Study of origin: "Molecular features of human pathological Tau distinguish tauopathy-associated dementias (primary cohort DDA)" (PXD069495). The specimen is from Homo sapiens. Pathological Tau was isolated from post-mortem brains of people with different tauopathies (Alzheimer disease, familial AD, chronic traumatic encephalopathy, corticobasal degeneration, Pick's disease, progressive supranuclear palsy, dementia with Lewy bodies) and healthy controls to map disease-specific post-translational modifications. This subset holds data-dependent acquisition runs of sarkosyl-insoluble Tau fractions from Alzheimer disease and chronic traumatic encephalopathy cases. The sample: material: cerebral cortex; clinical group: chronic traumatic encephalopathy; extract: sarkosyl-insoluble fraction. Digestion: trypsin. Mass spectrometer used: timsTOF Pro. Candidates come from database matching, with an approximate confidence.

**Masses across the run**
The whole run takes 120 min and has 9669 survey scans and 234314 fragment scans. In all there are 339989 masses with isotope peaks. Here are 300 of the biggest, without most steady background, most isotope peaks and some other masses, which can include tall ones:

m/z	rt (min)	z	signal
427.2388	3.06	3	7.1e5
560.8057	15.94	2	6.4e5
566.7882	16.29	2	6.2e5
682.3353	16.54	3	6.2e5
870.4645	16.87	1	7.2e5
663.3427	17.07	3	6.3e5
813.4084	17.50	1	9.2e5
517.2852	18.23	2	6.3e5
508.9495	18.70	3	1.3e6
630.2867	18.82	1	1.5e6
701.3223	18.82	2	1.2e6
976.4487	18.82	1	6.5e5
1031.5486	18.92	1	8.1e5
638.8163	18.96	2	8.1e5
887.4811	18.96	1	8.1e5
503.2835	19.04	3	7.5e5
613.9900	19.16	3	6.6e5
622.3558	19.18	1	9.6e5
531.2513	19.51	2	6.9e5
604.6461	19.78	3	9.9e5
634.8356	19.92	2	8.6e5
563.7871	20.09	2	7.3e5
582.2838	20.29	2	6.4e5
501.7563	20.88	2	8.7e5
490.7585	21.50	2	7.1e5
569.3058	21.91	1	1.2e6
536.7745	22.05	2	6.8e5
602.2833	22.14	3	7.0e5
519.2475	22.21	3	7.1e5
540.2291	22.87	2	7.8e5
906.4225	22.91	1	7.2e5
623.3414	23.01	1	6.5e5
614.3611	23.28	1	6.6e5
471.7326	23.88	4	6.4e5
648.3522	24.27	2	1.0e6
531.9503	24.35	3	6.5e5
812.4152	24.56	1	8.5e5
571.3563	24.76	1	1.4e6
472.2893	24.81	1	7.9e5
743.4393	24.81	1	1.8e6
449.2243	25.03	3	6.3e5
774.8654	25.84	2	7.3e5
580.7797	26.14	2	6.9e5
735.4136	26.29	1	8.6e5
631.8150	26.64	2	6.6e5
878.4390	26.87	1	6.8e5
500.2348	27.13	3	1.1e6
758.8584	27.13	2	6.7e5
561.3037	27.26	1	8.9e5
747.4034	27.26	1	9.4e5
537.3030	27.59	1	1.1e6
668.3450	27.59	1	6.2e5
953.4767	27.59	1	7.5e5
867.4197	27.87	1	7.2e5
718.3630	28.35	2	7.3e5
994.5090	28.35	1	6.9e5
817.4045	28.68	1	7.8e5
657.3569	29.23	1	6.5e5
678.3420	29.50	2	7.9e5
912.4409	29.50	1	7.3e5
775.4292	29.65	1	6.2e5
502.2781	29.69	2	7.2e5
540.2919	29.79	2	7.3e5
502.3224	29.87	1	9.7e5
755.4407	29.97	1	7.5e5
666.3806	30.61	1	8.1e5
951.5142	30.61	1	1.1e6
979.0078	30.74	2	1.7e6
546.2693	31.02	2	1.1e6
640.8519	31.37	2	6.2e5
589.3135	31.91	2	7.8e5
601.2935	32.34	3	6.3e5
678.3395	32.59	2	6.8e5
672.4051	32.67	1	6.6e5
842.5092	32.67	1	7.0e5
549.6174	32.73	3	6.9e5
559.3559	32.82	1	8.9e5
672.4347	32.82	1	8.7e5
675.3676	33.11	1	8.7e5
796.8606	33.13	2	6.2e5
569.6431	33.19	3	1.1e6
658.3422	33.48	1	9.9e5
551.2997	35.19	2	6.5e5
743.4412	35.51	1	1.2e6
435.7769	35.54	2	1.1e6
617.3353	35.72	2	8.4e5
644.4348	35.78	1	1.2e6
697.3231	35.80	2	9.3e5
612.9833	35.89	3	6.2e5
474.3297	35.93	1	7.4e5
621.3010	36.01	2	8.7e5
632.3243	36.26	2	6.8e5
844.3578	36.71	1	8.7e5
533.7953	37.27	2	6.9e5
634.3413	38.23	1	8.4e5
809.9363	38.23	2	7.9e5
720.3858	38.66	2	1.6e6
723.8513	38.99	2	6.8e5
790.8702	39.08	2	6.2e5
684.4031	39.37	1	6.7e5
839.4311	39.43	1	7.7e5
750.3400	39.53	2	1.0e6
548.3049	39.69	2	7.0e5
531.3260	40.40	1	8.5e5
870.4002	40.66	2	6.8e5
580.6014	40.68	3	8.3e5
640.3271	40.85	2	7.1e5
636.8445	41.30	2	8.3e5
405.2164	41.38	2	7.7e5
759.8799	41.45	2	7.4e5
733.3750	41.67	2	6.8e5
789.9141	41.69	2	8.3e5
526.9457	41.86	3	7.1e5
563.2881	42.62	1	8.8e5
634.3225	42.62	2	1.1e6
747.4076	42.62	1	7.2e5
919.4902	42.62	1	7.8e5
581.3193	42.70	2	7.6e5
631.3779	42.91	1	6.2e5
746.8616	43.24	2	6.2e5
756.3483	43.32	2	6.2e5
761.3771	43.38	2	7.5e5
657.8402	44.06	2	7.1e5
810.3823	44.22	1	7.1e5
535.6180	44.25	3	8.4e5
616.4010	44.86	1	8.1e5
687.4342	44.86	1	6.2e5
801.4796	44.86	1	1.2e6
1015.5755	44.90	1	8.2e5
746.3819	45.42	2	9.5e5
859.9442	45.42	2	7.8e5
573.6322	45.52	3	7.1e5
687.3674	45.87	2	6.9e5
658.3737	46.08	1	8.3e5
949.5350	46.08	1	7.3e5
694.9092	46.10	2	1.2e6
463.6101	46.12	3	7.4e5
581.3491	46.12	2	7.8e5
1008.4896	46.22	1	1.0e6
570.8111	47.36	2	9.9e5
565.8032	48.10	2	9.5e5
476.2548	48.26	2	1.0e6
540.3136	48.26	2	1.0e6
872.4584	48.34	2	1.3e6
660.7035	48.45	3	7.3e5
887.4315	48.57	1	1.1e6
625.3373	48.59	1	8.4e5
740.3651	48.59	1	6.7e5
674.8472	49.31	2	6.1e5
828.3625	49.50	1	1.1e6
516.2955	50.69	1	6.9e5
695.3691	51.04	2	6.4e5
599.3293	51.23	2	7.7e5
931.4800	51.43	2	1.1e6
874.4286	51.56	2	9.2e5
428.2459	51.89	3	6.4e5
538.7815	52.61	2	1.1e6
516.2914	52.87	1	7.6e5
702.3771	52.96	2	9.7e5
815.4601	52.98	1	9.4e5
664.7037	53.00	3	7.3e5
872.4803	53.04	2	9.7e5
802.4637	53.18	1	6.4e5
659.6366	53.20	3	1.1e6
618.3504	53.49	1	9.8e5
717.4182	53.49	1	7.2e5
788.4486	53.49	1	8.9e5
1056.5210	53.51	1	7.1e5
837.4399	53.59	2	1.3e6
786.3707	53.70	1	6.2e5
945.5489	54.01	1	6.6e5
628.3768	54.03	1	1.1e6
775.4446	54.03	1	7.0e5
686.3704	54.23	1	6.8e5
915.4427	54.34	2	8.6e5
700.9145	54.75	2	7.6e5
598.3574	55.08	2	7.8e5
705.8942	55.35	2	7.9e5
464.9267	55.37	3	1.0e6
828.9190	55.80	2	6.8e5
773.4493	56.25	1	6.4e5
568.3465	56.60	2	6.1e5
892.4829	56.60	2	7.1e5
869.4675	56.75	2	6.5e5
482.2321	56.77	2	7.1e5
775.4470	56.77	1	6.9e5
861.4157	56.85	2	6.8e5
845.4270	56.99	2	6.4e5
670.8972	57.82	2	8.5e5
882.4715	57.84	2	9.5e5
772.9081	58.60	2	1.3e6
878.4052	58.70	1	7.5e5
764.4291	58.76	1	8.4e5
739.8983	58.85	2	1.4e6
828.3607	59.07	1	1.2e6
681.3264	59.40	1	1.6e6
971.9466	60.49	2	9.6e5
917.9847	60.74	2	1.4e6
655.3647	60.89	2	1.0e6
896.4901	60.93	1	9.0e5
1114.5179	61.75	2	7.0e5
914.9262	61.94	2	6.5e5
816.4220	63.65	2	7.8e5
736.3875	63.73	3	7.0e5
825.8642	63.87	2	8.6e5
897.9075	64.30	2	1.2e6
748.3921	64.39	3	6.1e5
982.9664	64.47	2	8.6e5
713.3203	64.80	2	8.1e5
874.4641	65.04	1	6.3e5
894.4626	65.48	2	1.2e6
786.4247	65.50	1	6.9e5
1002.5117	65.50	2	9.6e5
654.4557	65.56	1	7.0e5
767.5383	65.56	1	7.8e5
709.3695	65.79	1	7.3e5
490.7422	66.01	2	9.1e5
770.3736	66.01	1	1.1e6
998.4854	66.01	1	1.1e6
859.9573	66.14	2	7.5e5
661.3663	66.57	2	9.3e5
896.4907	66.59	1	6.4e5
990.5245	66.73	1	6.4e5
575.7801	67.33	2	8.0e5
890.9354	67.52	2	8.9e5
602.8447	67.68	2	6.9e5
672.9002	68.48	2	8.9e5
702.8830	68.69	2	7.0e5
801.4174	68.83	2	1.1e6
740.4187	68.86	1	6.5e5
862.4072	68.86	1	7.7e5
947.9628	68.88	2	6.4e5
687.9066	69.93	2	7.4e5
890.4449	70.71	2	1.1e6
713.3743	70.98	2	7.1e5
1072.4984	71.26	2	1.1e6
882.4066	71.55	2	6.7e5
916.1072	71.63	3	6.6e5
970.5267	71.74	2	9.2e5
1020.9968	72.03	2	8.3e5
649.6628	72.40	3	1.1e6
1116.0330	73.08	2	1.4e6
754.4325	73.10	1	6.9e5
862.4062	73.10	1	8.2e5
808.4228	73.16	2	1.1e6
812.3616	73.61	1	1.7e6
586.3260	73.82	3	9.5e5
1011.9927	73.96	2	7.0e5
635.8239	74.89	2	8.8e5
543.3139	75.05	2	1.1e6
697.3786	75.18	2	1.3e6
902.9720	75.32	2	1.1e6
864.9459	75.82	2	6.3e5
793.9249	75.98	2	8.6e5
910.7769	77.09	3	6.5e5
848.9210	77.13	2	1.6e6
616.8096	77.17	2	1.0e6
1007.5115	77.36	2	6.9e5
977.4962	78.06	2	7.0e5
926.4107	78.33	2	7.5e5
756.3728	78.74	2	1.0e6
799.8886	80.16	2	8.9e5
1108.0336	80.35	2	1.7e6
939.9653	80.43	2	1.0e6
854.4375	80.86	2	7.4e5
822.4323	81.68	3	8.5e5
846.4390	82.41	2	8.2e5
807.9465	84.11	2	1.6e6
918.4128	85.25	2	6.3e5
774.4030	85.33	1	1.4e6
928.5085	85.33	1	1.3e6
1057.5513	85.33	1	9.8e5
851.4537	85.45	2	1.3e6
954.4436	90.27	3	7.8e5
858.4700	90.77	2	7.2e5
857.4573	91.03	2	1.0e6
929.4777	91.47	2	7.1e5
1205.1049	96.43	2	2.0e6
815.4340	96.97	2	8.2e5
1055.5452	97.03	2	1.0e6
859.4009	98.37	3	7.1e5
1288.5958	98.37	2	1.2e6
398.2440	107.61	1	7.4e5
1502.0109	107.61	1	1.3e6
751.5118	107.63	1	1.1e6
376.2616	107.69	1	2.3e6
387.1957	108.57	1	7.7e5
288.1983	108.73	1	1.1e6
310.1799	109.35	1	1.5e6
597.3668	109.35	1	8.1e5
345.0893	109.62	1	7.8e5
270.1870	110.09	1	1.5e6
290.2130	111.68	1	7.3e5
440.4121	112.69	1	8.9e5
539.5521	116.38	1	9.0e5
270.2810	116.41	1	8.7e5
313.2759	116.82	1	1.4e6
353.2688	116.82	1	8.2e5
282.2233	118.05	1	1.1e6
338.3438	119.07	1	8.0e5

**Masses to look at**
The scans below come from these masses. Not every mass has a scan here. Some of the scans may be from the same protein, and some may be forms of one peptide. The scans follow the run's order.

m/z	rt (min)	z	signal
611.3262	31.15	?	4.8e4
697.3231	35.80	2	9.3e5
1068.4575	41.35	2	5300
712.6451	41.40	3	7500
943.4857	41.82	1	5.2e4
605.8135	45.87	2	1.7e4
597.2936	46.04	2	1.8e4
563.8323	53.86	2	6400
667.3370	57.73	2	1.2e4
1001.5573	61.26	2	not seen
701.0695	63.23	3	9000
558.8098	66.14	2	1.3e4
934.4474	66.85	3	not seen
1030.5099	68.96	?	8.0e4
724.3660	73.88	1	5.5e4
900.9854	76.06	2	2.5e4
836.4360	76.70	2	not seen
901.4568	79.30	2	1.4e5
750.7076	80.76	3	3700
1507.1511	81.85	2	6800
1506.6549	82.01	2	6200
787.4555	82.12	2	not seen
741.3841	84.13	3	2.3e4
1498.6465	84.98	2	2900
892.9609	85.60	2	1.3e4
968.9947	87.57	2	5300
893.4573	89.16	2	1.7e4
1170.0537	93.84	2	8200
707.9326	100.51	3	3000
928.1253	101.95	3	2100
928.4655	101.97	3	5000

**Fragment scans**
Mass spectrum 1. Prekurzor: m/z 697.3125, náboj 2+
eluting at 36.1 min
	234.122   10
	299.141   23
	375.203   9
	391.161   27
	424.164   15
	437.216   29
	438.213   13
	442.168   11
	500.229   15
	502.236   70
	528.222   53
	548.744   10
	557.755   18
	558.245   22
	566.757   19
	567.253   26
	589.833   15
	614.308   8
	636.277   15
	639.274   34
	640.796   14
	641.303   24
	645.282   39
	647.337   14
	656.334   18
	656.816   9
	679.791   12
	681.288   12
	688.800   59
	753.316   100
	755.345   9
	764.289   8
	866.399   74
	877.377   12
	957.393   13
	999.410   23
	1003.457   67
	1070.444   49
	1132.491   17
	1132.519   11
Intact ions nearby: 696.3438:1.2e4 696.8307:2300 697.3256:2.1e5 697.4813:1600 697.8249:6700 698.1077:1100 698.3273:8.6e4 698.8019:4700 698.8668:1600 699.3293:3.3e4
Sequence: NFEHLNSDFDR
Match confidence: 99%
Source protein: NADP-dependent malic enzyme (ME1, P48163)
What each peak is: 234.12 = a2; 391.16 = b3; 437.22 = y3; 502.24 = y8^2+; 528.22 = b4; 557.76 = y9-H2O^2+; 558.25 = y9-NH3^2+; 566.76 = y9^2+; 639.27 = y5; 641.30 = b5; 688.80 = parent-NH3^2+; 753.32 = y6; 755.35 = b6; 866.40 = y7; 957.39 = b8; 1003.46 = y8; 1132.49 = y9

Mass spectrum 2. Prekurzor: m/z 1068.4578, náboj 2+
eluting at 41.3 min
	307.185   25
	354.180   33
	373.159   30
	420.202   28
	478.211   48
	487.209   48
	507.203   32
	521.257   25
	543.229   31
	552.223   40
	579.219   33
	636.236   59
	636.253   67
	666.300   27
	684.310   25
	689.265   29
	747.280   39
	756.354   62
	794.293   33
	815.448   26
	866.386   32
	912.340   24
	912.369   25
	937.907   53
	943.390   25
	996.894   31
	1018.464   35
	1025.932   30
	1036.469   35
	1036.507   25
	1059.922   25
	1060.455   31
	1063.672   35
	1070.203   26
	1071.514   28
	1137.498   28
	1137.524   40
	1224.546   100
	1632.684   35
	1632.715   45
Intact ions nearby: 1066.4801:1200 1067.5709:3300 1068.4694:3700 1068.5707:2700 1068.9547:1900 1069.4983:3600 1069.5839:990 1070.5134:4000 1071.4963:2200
Sequence: SC[Propionamide]SGVMEFSTSGHAYTDTGK
Match confidence: 90%
Source protein: a variant or close relative of Non-selective voltage-gated ion channel VDAC3 (VDAC3, Q9Y277)
What each peak is: 420.20 = y4; 521.26 = y5; 636.25 = b6; 666.30 = y6-H2O; 684.31 = y6; 747.28 = b7-H2O; 912.37 = b8; 937.91 = y18^2+; 1018.46 = y10-H2O; 1036.47 = y10; 1059.92 = parent-NH3^2+; 1137.52 = y11; 1224.55 = y12

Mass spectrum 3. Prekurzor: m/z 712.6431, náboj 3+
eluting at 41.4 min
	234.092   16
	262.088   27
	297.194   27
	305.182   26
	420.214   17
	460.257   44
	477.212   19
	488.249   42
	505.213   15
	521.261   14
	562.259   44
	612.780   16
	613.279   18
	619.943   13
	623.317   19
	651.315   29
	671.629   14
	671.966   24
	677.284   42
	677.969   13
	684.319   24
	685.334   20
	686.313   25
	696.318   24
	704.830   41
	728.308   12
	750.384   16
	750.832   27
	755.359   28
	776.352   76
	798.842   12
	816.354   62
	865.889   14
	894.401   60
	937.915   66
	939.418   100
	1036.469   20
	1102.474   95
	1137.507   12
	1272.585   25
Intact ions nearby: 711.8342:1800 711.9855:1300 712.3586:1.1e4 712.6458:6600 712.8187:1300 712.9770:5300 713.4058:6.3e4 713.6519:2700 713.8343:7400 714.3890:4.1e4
The same neutral mass as scan 2, at another charge and at about the same time. The peaks in common include scan 2's y5, y6, y10, y11 and y18^2+.
Sequence: SC[Propionamide]SGVMEFSTSGHAYTDTGK
Match confidence: 99%
Source protein: a variant or close relative of Non-selective voltage-gated ion channel VDAC3 (VDAC3, Q9Y277)
What each peak is: 234.09 = a2; 262.09 = b2; 305.18 = y3; 420.21 = y4; 477.21 = a5; 505.21 = b5; 521.26 = y5; 612.78 = y12^2+; 613.28 = y12^2+ isotope; 684.32 = y6; 686.31 = y13^2+; 750.83 = y14^2+; 755.36 = y7; 816.35 = y15^2+; 865.89 = y16^2+; 894.40 = y17^2+; 937.92 = y18^2+; 1036.47 = y10; 1137.51 = y11

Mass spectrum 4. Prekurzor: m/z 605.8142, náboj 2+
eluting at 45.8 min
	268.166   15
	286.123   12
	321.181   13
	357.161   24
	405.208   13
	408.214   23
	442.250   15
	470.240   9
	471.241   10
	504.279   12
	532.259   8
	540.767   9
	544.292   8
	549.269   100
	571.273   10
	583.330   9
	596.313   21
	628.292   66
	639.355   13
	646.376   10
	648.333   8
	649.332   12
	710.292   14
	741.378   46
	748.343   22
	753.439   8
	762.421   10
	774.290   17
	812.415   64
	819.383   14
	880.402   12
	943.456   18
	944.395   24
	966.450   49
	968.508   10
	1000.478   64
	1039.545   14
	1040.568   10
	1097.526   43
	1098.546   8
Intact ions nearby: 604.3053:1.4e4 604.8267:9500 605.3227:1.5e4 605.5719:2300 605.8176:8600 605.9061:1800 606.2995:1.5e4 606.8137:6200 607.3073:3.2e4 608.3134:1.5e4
Sequence: LPGMAIGYSSSK
Match confidence: 99%
Source protein: Spermidine synthase (SRM, P19623)
What each peak is: 268.17 = b3; 286.12 = int(PGM); 321.18 = y3; 357.16 = int(PGMA); 442.25 = a5; 470.24 = b5; 549.27 = y11^2+; 571.27 = y5; 583.33 = b6; 628.29 = y6; 741.38 = y7; 812.42 = y8; 943.46 = y9; 1000.48 = y10; 1097.53 = y11

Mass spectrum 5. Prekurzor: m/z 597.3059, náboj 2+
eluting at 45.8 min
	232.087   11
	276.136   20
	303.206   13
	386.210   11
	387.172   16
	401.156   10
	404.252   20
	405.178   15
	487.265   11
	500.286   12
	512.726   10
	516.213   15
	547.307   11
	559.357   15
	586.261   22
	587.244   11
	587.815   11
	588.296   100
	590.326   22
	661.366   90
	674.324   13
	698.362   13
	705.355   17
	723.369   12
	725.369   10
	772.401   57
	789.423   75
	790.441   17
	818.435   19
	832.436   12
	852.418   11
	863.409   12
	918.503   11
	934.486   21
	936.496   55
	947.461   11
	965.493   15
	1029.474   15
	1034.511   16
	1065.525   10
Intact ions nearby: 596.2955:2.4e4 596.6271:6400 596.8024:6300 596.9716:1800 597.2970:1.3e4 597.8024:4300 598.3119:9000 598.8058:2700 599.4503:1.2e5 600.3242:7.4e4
Sequence: QEFQAWTGVK
Match confidence: 99%
Source protein: MAP6 domain-containing protein 1 (MAP6D1, Q9H9H5)
What each peak is: 276.14 = int(FQ); 303.21 = y3; 386.21 = y7-H2O^2+; 387.17 = b3-H2O; 404.25 = y4; 405.18 = b3; 516.21 = b4-NH3; 586.26 = b5-H2O; 587.24 = b5-NH3; 588.30 = parent-H2O^2+; 590.33 = y5; 661.37 = y6; 772.40 = y7-NH3; 789.42 = y7; 936.50 = y8; 1029.47 = b9-H2O; 1065.53 = y9

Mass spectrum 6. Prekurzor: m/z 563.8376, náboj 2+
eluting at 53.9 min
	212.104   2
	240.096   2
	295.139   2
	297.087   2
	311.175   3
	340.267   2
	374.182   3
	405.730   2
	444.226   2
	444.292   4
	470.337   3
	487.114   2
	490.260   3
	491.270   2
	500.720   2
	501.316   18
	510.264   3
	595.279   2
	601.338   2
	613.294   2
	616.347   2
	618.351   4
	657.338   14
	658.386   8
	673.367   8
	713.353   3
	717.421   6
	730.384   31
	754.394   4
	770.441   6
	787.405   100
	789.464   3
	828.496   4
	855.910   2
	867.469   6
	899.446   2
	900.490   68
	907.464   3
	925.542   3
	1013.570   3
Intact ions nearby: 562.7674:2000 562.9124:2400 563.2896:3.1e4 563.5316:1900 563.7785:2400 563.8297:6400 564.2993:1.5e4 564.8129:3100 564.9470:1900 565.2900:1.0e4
Sequence: LIIGGGDGGVLR
Match confidence: 99%
Source protein: Spermidine synthase (SRM, P19623)
What each peak is: 444.29 = y4; 501.32 = y5; 616.35 = y6; 673.37 = y7; 713.35 = y8-NH3; 730.38 = y8; 787.41 = y9; 900.49 = y10; 1013.57 = y11

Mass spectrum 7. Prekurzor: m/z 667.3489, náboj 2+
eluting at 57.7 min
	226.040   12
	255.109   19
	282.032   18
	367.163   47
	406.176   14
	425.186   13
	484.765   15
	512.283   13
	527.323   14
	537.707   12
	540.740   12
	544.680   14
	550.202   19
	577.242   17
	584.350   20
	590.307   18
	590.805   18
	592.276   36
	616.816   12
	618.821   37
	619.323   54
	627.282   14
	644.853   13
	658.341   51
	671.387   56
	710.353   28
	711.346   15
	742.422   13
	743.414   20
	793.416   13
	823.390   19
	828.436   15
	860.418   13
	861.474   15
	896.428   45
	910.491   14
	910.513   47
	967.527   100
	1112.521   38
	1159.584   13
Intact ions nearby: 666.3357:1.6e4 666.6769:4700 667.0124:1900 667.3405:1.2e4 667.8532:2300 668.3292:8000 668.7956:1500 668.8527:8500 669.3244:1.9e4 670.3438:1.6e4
Sequence: PGPDGPAASGPAAIR
Match confidence: 99%
Source protein: Spermidine synthase (SRM, P19623)
What each peak is: 367.16 = b4; 406.18 = b5-H2O; 527.32 = y5; 584.35 = y6; 590.31 = y13^2+; 590.81 = y13^2+ isotope; 592.28 = b7; 618.82 = y14^2+; 619.32 = y14^2+ isotope; 658.34 = parent-H2O^2+; 671.39 = y7; 742.42 = y8; 910.51 = y10; 967.53 = y11; 1159.58 = b14

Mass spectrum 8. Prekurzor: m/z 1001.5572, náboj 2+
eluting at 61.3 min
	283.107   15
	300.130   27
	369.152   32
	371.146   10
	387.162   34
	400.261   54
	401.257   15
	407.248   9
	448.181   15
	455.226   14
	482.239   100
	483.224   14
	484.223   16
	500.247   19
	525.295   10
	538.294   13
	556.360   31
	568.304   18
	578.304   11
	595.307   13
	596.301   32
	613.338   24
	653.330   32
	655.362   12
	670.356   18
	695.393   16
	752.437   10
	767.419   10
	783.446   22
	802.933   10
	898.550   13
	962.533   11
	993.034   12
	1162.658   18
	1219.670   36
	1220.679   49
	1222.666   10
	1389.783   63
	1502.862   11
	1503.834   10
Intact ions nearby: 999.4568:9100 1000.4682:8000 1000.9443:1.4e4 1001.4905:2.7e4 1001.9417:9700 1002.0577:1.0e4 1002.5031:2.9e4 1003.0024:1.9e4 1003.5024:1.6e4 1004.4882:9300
Sequence: NNASLIGLGYTQTLRPGVK
Match confidence: 99%
Source protein: Non-selective voltage-gated ion channel VDAC3 (VDAC3, Q9Y277)
What each peak is: 283.11 = b3-NH3; 300.13 = b3; 369.15 = b4-H2O; 387.16 = b4; 400.26 = y4; 482.24 = b5-H2O; 483.22 = b5-NH3; 500.25 = b5; 556.36 = y5; 596.30 = b6-NH3; 613.34 = b6; 653.33 = b7-NH3; 670.36 = b7; 695.39 = y13^2+; 783.45 = b8; 898.55 = y8; 993.03 = parent-NH3^2+; 1162.66 = y10; 1219.67 = y11; 1220.68 = y11 isotope; 1389.78 = y13; 1502.86 = y14

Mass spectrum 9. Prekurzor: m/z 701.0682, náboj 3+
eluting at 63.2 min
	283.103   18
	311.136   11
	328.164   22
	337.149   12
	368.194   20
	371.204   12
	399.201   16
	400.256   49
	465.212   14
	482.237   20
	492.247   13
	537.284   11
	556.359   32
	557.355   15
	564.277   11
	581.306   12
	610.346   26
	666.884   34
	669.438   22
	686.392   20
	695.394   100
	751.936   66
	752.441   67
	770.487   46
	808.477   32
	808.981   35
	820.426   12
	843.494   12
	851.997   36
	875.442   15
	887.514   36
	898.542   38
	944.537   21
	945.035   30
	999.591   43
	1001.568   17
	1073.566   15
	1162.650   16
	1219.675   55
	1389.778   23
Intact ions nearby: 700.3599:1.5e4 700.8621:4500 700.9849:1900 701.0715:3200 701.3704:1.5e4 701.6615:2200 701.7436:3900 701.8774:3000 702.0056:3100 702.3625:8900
Against scan 8, this peptide measures about 99.08 Da heavier. Recurring here: that scan's y4, y5, y8, y10, y11, y13 and y13^2+.
Sequence: VNNASLIGLGYTQTLRPGVK
Match confidence: 99%
Source protein: Non-selective voltage-gated ion channel VDAC3 (VDAC3, Q9Y277)
What each peak is: 311.14 = b3-NH3; 328.16 = b3; 371.20 = a4; 399.20 = b4; 400.26 = y4; 556.36 = y5; 581.31 = b6-H2O; 610.35 = y11^2+; 666.88 = y12^2+; 669.44 = y6; 686.39 = y13-H2O^2+; 695.39 = y13^2+; 751.94 = y14^2+; 752.44 = y14^2+ isotope; 770.49 = y7; 808.48 = y15^2+; 808.98 = y15^2+ isotope; 843.49 = y16-NH3^2+; 852.00 = y16^2+; 887.51 = y17^2+; 898.54 = y8; 944.54 = y18^2+; 945.04 = y18^2+ isotope; 999.59 = y9; 1001.57 = y19^2+; 1162.65 = y10; 1219.68 = y11; 1389.78 = y13

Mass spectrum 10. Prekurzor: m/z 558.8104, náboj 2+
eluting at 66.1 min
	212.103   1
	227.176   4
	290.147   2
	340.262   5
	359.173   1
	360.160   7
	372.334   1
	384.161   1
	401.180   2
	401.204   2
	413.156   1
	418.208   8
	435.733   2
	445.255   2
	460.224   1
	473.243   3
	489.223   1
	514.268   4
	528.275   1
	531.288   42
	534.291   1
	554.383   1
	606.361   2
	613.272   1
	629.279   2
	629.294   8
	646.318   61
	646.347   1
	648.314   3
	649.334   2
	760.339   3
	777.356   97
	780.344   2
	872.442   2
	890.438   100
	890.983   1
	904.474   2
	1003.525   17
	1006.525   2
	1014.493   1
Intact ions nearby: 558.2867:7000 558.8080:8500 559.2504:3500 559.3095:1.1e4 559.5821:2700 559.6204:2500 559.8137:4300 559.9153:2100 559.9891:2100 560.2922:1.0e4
Sequence: LLLMDLQDR
Match confidence: 99%
Source protein: NADP-dependent malic enzyme (ME1, P48163)
What each peak is: 227.18 = b2; 290.15 = y2; 340.26 = b3; 360.16 = int(LMD); 401.18 = y3-NH3; 418.21 = y3; 473.24 = int(LLMD); 514.27 = y4-NH3; 531.29 = y4; 629.29 = y5-NH3; 646.32 = y5; 760.34 = y6-NH3; 777.36 = y6; 872.44 = y7-H2O; 890.44 = y7; 1003.53 = y8

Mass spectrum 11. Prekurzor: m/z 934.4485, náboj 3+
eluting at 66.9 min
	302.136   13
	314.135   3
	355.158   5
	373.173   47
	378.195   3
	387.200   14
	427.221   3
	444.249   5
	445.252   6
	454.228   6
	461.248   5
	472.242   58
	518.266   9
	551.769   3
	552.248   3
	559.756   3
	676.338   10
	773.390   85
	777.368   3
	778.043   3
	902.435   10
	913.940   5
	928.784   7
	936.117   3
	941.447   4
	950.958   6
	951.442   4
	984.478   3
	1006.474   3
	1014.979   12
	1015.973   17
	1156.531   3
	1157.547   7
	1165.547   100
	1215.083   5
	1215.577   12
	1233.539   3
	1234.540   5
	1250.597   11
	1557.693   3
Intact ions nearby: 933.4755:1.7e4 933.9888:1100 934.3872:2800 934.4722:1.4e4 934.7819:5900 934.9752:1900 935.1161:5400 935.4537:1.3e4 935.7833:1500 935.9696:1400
Sequence: SDVAVPLTLHGYSDLDSEEPGTGGAASR
Match confidence: 90%
Source protein: MAP6 domain-containing protein 1 (MAP6D1, Q9H9H5)
What each peak is: 302.14 = b3; 355.16 = b4-H2O; 373.17 = b4; 378.20 = y9-H2O^2+; 387.20 = y9^2+; 444.25 = a5; 454.23 = b5-H2O; 461.25 = y5; 472.24 = b5; 518.27 = y6; 559.76 = y12^2+; 676.34 = y8; 773.39 = y9; 902.44 = y10; 928.78 = parent-NH3^3+; 941.45 = b18-H2O^2+; 1014.98 = b19^2+; 1165.55 = y23^2+; 1215.08 = y24^2+; 1215.58 = y24^2+ isotope; 1233.54 = y13; 1250.60 = y25^2+

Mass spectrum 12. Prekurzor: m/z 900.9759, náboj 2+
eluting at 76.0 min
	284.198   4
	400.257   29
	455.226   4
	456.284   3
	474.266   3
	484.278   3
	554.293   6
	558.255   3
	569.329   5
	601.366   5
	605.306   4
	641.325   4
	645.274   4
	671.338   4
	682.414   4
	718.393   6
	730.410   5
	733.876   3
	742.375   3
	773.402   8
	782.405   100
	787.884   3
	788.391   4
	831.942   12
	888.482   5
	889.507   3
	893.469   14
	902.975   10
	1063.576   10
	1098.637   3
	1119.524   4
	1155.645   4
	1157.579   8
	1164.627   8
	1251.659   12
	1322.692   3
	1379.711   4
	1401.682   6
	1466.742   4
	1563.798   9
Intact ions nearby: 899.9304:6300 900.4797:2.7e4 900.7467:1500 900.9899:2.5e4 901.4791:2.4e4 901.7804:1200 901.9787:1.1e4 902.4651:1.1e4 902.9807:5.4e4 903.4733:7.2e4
Sequence: ILGLGDLGC[Propionamide]NGM[Oxidation]GIPVGK
Match confidence: 90%
Source protein: NADP-dependent malic enzyme (ME1, P48163)
What each peak is: 284.20 = b3; 400.26 = y4; 569.33 = b6; 682.41 = b7; 787.88 = y16^2+; 788.39 = y16^2+ isotope; 1119.52 = y11; 1401.68 = b14
Probable second peptide in the scan: SLEEGEGPIAVIMTPTR [z=2] - 474.27 = y4; 605.31 = y5; 645.27 = b6; 718.39 = y6; 1098.64 = y10

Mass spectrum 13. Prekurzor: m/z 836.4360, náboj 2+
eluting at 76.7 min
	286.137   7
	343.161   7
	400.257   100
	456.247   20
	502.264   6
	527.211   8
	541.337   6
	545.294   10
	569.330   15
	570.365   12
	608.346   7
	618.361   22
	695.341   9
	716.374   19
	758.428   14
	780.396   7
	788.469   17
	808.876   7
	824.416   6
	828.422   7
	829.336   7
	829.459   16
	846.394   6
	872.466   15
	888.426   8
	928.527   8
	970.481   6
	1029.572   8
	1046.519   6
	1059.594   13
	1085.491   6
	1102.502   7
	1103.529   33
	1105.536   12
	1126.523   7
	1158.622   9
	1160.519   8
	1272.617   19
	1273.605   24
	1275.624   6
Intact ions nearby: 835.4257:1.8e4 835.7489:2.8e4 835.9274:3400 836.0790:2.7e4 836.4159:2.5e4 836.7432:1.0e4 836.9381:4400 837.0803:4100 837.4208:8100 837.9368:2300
Sequence: LGLGDLGC[Propionamide]NGMGIPVGK
Match confidence: 90%
Source protein: NADP-dependent malic enzyme (ME1, P48163)
What each peak is: 343.16 = int(GLGD); 400.26 = y4; 456.25 = b5; 541.34 = a6; 569.33 = b6; 570.37 = y6; 608.35 = b7-H2O; 758.43 = y8; 872.47 = y9; 1046.52 = y10; 1085.49 = b11-NH3; 1102.50 = b11; 1103.53 = y11; 1272.62 = b13

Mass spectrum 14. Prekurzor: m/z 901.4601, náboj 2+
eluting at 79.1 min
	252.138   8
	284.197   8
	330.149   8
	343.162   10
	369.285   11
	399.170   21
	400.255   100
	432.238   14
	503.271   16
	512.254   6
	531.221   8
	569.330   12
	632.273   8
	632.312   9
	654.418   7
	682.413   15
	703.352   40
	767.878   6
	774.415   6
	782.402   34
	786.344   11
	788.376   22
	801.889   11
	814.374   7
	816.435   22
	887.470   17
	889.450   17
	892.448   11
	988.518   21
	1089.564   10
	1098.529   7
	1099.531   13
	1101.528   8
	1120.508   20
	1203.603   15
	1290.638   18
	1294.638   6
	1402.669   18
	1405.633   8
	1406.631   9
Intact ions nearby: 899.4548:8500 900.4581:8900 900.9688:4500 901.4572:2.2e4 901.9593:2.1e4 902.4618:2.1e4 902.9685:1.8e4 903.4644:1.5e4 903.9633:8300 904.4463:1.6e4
Compared with scan 12, this peptide measures about 0.97 Da heavier. Recurring here: that scan's b3, b6, b7 and y4. Moved by the same mass, divided by the ion's charge: that scan's b14 to 1402.67, y11 to 1120.51, y16^2+ to 788.38.
Sequence: ILGLGDLGC[Propionamide]N[Deamidated]GM[Oxidation]GIPVGK
Match confidence: 90%
Source protein: NADP-dependent malic enzyme (ME1, P48163)
What each peak is: 284.20 = b3; 343.16 = int(GLGD); 400.26 = y4; 569.33 = b6; 654.42 = a7; 682.41 = b7; 774.42 = y8; 788.38 = y16^2+; 889.45 = y9; 892.45 = parent-H2O^2+; 1120.51 = y11; 1402.67 = b14; 1405.63 = y14; 1406.63 = y14 isotope

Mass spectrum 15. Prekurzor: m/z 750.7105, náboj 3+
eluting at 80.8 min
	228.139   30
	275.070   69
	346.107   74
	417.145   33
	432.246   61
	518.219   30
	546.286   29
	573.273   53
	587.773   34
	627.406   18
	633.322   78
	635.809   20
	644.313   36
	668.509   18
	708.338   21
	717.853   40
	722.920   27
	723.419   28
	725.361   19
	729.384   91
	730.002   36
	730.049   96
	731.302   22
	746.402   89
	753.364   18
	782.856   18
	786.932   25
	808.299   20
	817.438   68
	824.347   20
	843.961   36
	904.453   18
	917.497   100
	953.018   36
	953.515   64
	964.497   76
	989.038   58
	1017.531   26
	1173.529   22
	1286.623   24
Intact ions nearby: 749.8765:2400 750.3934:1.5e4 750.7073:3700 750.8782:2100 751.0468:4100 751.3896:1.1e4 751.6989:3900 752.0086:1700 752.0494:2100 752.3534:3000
Sequence: [Formyl]-DMAAFNERPIIFALSNPTSK
Match confidence: 80%
Source protein: NADP-dependent malic enzyme (ME1, P48163), if the peptide is right
What each peak is: 275.07 = b2; 346.11 = b3; 417.15 = b4; 432.25 = y4; 546.29 = y5; 633.32 = y6; 708.34 = b12-H2O^2+; 729.38 = y7-NH3; 746.40 = y7; 786.93 = y14^2+; 817.44 = y8; 843.96 = y15^2+; 917.50 = y16^2+; 953.02 = y17^2+; 953.52 = y17^2+ isotope; 964.50 = y9; 1173.53 = b10; 1286.62 = b11

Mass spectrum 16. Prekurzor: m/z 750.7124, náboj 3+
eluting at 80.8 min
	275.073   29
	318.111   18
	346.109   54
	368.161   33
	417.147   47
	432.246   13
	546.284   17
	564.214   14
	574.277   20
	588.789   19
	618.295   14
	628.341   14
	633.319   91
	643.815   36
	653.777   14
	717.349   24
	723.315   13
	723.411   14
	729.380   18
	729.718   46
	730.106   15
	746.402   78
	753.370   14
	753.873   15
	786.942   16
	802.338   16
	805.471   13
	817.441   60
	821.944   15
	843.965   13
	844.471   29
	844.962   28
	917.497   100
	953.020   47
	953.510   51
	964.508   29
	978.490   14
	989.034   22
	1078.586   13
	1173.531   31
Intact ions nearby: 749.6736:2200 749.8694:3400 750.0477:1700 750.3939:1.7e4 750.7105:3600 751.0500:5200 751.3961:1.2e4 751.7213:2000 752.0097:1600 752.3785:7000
Sequence: [Formyl]-DMAAFNERPIIFALSNPTSK
Match confidence: 85%
Source protein: NADP-dependent malic enzyme (ME1, P48163)
What each peak is: 275.07 = b2; 318.11 = a3; 346.11 = b3; 417.15 = b4; 432.25 = y4; 546.28 = y5; 564.21 = b5; 633.32 = y6; 643.82 = b11^2+; 717.35 = b12^2+; 729.38 = y7-NH3; 746.40 = y7; 786.94 = y14^2+; 817.44 = y8; 843.97 = y15^2+; 917.50 = y16^2+; 953.02 = y17^2+; 964.51 = y9; 1173.53 = b10

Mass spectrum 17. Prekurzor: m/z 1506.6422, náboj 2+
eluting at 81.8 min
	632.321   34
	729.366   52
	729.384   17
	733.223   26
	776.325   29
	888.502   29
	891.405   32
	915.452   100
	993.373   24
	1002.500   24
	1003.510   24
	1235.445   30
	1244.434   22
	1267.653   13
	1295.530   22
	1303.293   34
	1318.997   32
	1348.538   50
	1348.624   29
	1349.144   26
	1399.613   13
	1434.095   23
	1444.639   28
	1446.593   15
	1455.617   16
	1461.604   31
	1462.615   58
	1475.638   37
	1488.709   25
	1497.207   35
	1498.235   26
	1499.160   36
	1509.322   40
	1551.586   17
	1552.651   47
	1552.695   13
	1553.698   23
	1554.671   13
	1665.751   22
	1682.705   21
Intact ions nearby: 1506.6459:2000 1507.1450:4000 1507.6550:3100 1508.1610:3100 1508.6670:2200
Sequence: SQM[Oxidation]YSTDYDQILPDC[Propionamide]YSWPEEVQK
Match confidence: 90%
Source protein: NADP-dependent malic enzyme (ME1, P48163)
What each peak is: 632.32 = y5; 729.38 = y6; 776.33 = y12^2+; 915.45 = y7; 1002.50 = y8; 1003.51 = y8 isotope; 1235.45 = b10; 1348.54 = b11; 1461.60 = b12

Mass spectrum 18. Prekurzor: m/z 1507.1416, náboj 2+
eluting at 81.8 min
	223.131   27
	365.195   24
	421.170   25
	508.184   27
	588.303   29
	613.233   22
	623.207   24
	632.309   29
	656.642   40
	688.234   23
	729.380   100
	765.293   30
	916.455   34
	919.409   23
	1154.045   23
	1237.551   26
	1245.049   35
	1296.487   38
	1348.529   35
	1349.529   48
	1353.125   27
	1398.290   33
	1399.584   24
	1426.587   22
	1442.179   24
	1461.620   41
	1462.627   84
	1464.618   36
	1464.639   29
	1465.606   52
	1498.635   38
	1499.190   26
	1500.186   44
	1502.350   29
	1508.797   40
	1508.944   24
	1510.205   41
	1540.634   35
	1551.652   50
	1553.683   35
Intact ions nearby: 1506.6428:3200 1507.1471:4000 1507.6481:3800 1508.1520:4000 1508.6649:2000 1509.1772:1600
Sequence: not identified

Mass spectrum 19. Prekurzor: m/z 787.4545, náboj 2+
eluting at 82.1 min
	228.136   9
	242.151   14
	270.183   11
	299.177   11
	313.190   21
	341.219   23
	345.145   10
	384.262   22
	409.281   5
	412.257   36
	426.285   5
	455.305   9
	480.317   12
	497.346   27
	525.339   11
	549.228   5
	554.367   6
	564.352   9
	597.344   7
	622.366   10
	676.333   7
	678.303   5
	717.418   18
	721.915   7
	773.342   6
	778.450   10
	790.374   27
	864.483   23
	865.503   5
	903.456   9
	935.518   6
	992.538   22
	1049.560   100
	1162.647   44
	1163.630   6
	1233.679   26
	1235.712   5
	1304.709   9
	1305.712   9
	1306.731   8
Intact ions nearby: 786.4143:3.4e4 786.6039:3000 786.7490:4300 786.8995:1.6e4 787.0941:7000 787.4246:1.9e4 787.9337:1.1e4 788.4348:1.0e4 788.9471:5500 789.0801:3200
Sequence: IGVAAIGGAFSEQILK
Match confidence: 99%
Source protein: NADP-dependent malic enzyme (ME1, P48163)
What each peak is: 228.14 = int(GVA); 242.15 = int(QI); 270.18 = b3; 341.22 = b4; 384.26 = a5; 412.26 = b5; 497.35 = a6; 525.34 = b6; 564.35 = b7-H2O; 717.42 = y6; 778.45 = parent-H2O^2+; 864.48 = y7; 935.52 = y8; 992.54 = y9; 1049.56 = y10; 1162.65 = y11; 1233.68 = y12; 1304.71 = y13; 1305.71 = y13 isotope

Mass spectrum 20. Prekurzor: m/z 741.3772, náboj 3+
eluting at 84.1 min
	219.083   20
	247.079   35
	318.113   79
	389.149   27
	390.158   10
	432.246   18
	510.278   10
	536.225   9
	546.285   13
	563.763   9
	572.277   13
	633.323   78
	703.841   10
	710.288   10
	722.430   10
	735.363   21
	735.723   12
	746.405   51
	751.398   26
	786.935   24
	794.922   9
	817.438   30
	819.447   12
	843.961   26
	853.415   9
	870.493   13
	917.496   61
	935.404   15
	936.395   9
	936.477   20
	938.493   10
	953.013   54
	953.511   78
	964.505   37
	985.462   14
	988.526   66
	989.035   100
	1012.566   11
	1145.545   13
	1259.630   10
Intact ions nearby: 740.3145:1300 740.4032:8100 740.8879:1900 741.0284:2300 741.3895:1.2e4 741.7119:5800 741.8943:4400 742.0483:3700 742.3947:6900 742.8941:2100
Compared with scan 16, this peptide measures about 28.01 Da lighter. Recurring here: that scan's y6, y7, y8, y9, y14^2+, y15^2+, y16^2+ and y17^2+. Shifted by that mass: that scan's b4 to 389.15, b10 to 1145.55.
Sequence: DMAAFNERPIIFALSNPTSK
Match confidence: 99%
Source protein: NADP-dependent malic enzyme (ME1, P48163)
What each peak is: 219.08 = a2; 247.08 = b2; 318.11 = b3; 389.15 = b4; 432.25 = y4; 536.23 = b5; 546.29 = y5; 633.32 = y6; 722.43 = y13^2+; 735.36 = parent-H2O^3+; 746.41 = y7; 786.94 = y14^2+; 817.44 = y8; 843.96 = y15^2+; 917.50 = y16^2+; 935.40 = b8; 953.01 = y17^2+; 953.51 = y17^2+ isotope; 964.51 = y9; 988.53 = y18^2+; 989.04 = y18^2+ isotope; 1145.55 = b10

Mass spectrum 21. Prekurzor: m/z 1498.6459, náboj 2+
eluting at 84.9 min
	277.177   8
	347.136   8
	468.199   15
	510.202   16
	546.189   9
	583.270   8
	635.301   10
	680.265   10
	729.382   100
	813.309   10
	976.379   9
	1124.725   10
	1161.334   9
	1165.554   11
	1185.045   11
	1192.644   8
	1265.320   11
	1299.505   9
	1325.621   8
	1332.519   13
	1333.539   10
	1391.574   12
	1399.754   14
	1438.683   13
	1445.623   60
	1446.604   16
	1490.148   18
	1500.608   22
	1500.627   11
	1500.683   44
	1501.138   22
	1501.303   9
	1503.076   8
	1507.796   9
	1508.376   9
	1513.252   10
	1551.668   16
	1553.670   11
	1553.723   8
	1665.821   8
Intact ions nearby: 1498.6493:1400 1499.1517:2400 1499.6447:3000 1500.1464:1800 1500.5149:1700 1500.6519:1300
Against scan 17, the neutral mass is about 15.99 Da lighter. Recurring here: scan 17's y6. Shifted by that mass: scan 17's b11 to 1332.52, b12 to 1445.62.
Sequence: SQMYSTDYDQILPDC[Propionamide]YSWPEEVQK
Match confidence: 90%
Source protein: NADP-dependent malic enzyme (ME1, P48163)
What each peak is: 347.14 = b3; 510.20 = b4; 583.27 = int(PEEVQ); 680.27 = b6-H2O; 729.38 = y6; 813.31 = b7; 976.38 = b8; 1165.55 = y9; 1332.52 = b11; 1445.62 = b12; 1446.60 = y23-NH3^2+; 1490.15 = parent-NH3^2+; 1551.67 = y12

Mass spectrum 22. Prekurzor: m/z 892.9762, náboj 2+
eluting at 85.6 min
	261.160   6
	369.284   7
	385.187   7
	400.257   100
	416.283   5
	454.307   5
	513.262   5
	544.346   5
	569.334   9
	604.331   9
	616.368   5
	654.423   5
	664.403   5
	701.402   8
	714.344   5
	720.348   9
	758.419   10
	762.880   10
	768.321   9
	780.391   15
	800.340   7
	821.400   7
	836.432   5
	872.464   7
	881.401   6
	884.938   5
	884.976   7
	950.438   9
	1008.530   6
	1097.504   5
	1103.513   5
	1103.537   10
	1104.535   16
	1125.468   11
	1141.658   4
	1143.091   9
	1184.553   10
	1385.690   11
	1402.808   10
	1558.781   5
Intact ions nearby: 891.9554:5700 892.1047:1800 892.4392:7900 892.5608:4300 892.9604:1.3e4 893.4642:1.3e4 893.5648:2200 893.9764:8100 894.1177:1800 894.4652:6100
Against scan 12, the neutral mass is about 16.00 Da lighter. Shared peaks include that scan's b6 and y4. Shifted by that mass: scan 12's b14 to 1385.69, y11 to 1103.54.
Sequence: ILGLGDLGC[Propionamide]NGMGIPVGK
Match confidence: 99%
Source protein: NADP-dependent malic enzyme (ME1, P48163)
What each peak is: 400.26 = y4; 454.31 = b5; 569.33 = b6; 664.40 = b7-H2O; 701.40 = y7; 758.42 = y8; 836.43 = y17^2+; 872.46 = y9; 1103.54 = y11; 1385.69 = b14; 1558.78 = y16

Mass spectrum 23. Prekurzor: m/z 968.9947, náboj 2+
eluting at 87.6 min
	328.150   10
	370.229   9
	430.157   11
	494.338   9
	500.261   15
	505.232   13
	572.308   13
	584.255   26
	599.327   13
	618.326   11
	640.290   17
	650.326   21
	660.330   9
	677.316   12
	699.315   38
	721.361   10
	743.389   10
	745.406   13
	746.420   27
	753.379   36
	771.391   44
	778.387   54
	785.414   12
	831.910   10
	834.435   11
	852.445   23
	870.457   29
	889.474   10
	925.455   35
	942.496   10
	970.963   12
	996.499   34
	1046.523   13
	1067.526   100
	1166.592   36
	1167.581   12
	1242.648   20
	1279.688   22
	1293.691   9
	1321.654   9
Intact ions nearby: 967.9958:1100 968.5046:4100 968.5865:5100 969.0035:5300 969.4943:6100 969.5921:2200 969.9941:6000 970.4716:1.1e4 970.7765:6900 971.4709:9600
Sequence: TN[Deamidated]GSSPLLVAAFGAC[Propionamide]SLTR
Match confidence: 95%
Source protein: ATP-dependent (S)-NAD(P)H-hydrate dehydratase (NAXD, Q8IW45)
What each peak is: 430.16 = b5-H2O; 640.29 = b7-H2O; 650.33 = y5; 721.36 = y6; 743.39 = a8; 745.41 = y14^2+; 753.38 = b8-H2O; 771.39 = b8; 778.39 = y7; 852.45 = b9-H2O; 870.46 = b9; 925.46 = y8; 996.50 = y9; 1067.53 = y10; 1166.59 = y11; 1279.69 = y12

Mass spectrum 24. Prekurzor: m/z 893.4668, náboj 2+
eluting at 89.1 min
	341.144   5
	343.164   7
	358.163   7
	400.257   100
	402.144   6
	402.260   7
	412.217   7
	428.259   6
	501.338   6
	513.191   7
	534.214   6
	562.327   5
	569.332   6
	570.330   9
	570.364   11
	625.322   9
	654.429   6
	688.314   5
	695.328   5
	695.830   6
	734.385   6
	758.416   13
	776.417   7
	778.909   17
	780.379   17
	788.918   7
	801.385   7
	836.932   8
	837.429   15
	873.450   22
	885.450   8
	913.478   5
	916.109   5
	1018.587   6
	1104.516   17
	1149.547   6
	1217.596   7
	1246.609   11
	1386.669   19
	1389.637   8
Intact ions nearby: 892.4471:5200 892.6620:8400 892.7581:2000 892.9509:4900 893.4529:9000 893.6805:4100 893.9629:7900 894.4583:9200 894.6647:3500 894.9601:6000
Against scan 22, the neutral mass is about 0.98 Da heavier. Shared peaks include that scan's b6, y4 and y8. Shifted by that mass, divided by the ion's charge: that scan's b14 to 1386.67, y9 to 873.45, y11 to 1104.52, y17^2+ to 836.93.
Sequence: ILGLGDLGC[Propionamide]N[Deamidated]GMGIPVGK
Match confidence: 99%
Source protein: NADP-dependent malic enzyme (ME1, P48163)
What each peak is: 400.26 = y4; 569.33 = b6; 570.36 = y6; 695.33 = y14^2+; 695.83 = y14^2+ isotope; 758.42 = y8; 780.38 = y16^2+; 836.93 = y17^2+; 837.43 = y17^2+ isotope; 873.45 = y9; 913.48 = b9; 1104.52 = y11; 1217.60 = y12; 1386.67 = b14; 1389.64 = y14

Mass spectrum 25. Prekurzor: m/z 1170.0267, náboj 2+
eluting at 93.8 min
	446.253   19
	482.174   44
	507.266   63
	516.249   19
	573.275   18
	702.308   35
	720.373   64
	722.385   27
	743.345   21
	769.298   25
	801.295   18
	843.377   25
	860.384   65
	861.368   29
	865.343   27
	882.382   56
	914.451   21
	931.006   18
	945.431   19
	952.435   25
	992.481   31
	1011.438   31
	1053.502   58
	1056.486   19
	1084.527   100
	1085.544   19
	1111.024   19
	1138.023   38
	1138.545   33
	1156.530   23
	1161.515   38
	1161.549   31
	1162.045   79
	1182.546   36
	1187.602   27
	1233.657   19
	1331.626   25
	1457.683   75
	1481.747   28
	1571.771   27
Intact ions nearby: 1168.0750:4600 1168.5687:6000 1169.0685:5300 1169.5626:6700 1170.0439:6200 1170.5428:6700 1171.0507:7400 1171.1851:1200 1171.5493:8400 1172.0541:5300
Sequence: YGM[Oxidation]NC[Propionamide]LIQFEDFANVNAFR
Match confidence: 90%
Source protein: NADP-dependent malic enzyme (ME1, P48163)
What each peak is: 482.17 = b4; 507.27 = y4; 720.37 = y6; 769.30 = b6; 865.34 = b7-NH3; 882.38 = b7; 1053.50 = y9; 1138.02 = parent-CH4SO^2+; 1161.52 = parent-NH3^2+; 1182.55 = y10; 1457.68 = y12

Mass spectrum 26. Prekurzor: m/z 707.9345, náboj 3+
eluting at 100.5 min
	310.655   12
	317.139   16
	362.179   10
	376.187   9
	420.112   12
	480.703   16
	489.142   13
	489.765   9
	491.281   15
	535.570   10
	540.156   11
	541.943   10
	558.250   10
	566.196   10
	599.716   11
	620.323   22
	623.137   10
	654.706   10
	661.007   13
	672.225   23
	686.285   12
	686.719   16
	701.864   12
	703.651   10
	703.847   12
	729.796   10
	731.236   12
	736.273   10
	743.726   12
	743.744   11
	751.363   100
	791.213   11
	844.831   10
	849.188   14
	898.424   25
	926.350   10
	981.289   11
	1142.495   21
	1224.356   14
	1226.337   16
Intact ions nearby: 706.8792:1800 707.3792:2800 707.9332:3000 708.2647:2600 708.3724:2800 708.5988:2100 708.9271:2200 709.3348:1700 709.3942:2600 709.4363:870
Sequence: GSEYDDFLDEFMEAVSSK, carrying an iron(III) ion in place of three protons (+52.911 Da) at an undetermined site
Match confidence: 40%
Source protein: NADP-dependent malic enzyme (ME1, P48163), if the peptide is right
What each peak is: 376.19 = y7^2+; 491.28 = y5; 620.32 = y6; 751.36 = y7; 849.19 = b7-H2O; 898.42 = y8; 1142.50 = y10; 1224.36 = b10

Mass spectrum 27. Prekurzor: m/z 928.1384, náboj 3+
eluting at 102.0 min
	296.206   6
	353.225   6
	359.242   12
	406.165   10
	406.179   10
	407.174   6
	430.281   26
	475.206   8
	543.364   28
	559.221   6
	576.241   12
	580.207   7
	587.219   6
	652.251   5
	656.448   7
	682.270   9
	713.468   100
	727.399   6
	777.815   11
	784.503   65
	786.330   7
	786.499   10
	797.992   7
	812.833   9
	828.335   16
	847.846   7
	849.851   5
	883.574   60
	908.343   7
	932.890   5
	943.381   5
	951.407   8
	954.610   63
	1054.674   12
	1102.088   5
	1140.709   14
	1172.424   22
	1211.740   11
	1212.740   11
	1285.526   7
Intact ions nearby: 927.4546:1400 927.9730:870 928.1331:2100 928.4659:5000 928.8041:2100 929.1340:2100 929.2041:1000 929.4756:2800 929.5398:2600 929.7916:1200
Sequence: NQYC[Propionamide]TFNDDIQGTASVAVAGLLAALR
Match confidence: 99%
Source protein: NADP-dependent malic enzyme (ME1, P48163)
What each peak is: 359.24 = y3; 406.17 = b3; 430.28 = y4; 543.36 = y5; 580.21 = b4; 656.45 = y6; 713.47 = y7; 784.50 = y8; 828.34 = b6; 883.57 = y9; 954.61 = y10; 1102.09 = y22^2+; 1140.71 = y12; 1172.42 = b9; 1211.74 = y13; 1212.74 = y13 isotope; 1285.53 = b10

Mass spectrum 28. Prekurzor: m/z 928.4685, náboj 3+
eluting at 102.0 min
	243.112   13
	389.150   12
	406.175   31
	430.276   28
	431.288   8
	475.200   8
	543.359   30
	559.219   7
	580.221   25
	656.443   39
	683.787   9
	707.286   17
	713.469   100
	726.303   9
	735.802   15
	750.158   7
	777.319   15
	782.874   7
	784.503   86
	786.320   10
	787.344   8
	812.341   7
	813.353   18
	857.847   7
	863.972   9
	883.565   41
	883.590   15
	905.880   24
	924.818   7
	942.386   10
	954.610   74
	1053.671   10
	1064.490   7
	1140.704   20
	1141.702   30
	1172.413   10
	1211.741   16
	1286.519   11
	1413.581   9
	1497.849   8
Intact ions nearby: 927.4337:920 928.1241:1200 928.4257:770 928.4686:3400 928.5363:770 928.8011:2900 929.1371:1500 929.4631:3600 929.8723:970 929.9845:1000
Sequence: NQYC[Propionamide]TFNDDIQGTASVAVAGLLAALR picked at isotope +1
Match confidence: 90%
Source protein: NADP-dependent malic enzyme (ME1, P48163)
What each peak is: 243.11 = b2; 389.15 = b3-NH3; 406.18 = b3; 430.28 = y4; 543.36 = y5; 580.22 = b4; 656.44 = y6; 713.47 = y7; 784.50 = y8; 883.57 = y9; 942.39 = b7; 954.61 = y10; 1053.67 = y11; 1140.70 = y12; 1141.70 = y12 isotope; 1172.41 = b9; 1211.74 = y13; 1413.58 = b11; 1497.85 = y16

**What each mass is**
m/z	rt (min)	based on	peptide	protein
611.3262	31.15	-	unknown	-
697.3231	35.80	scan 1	NFEHLNSDFDR	ME1
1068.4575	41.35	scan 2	SC[Propionamide]SGVMEFSTSGHAYTDTGK	a variant or close relative of VDAC3
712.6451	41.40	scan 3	SC[Propionamide]SGVMEFSTSGHAYTDTGK	a variant or close relative of VDAC3
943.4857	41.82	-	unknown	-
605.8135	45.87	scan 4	LPGMAIGYSSSK	SRM
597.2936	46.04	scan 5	QEFQAWTGVK	MAP6D1
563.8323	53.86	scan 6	LIIGGGDGGVLR	SRM
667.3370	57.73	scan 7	PGPDGPAASGPAAIR	SRM
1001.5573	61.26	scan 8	NNASLIGLGYTQTLRPGVK	VDAC3
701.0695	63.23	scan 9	VNNASLIGLGYTQTLRPGVK	VDAC3
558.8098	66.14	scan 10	LLLMDLQDR	ME1
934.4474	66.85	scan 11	SDVAVPLTLHGYSDLDSEEPGTGGAASR	MAP6D1
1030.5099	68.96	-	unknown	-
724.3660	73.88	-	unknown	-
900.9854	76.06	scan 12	ILGLGDLGC[Propionamide]NGM[Oxidation]GIPVGK	ME1
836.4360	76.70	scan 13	LGLGDLGC[Propionamide]NGMGIPVGK	ME1
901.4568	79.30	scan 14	ILGLGDLGC[Propionamide]N[Deamidated]GM[Oxidation]GIPVGK	ME1
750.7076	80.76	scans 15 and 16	[Formyl]-DMAAFNERPIIFALSNPTSK	ME1
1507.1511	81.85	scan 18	unknown	-
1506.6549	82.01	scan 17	SQM[Oxidation]YSTDYDQILPDC[Propionamide]YSWPEEVQK	ME1
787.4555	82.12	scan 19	IGVAAIGGAFSEQILK	ME1
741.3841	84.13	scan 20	DMAAFNERPIIFALSNPTSK	ME1
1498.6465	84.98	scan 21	SQMYSTDYDQILPDC[Propionamide]YSWPEEVQK	ME1
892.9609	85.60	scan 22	ILGLGDLGC[Propionamide]NGMGIPVGK	ME1
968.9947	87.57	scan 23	TN[Deamidated]GSSPLLVAAFGAC[Propionamide]SLTR	NAXD
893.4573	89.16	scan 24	ILGLGDLGC[Propionamide]N[Deamidated]GMGIPVGK	ME1
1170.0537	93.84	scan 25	YGM[Oxidation]NC[Propionamide]LIQFEDFANVNAFR	ME1
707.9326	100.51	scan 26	GSEYDDFLDEFMEAVSSK with an iron(III) ion in place of three protons (+52.911 Da); the site is not settled (only a guess)	ME1, if the peptide is right
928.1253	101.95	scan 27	NQYC[Propionamide]TFNDDIQGTASVAVAGLLAALR	ME1
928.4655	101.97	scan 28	NQYC[Propionamide]TFNDDIQGTASVAVAGLLAALR picked at isotope +1	ME1

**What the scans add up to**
- Scans 1, 10, 12, 13, 14, 16, 17, 19, 20, 21, 22, 24, 25, 27 and 28: 9 peptides of NADP-dependent malic enzyme (ME1, P48163). These scans cover residues 61-71, 73-81, 156-173, 236-254, 261-286, 377-412 and 542-565 of its 572 residues. Scans 15 and 26 may belong here too.
- Scans 2, 3, 8 and 9: 3 peptides of Non-selective voltage-gated ion channel VDAC3 (VDAC3, Q9Y277) or of its close relatives.
- Scans 4, 6 and 7: 3 peptides of Spermidine synthase (SRM, P19623). These scans cover residues 3-17, 98-109 and 137-148 of its 302 residues.
- Scans 5 and 11: 2 peptides of MAP6 domain-containing protein 1 (MAP6D1, Q9H9H5). These scans cover residues 22-49 and 135-144 of its 199 residues.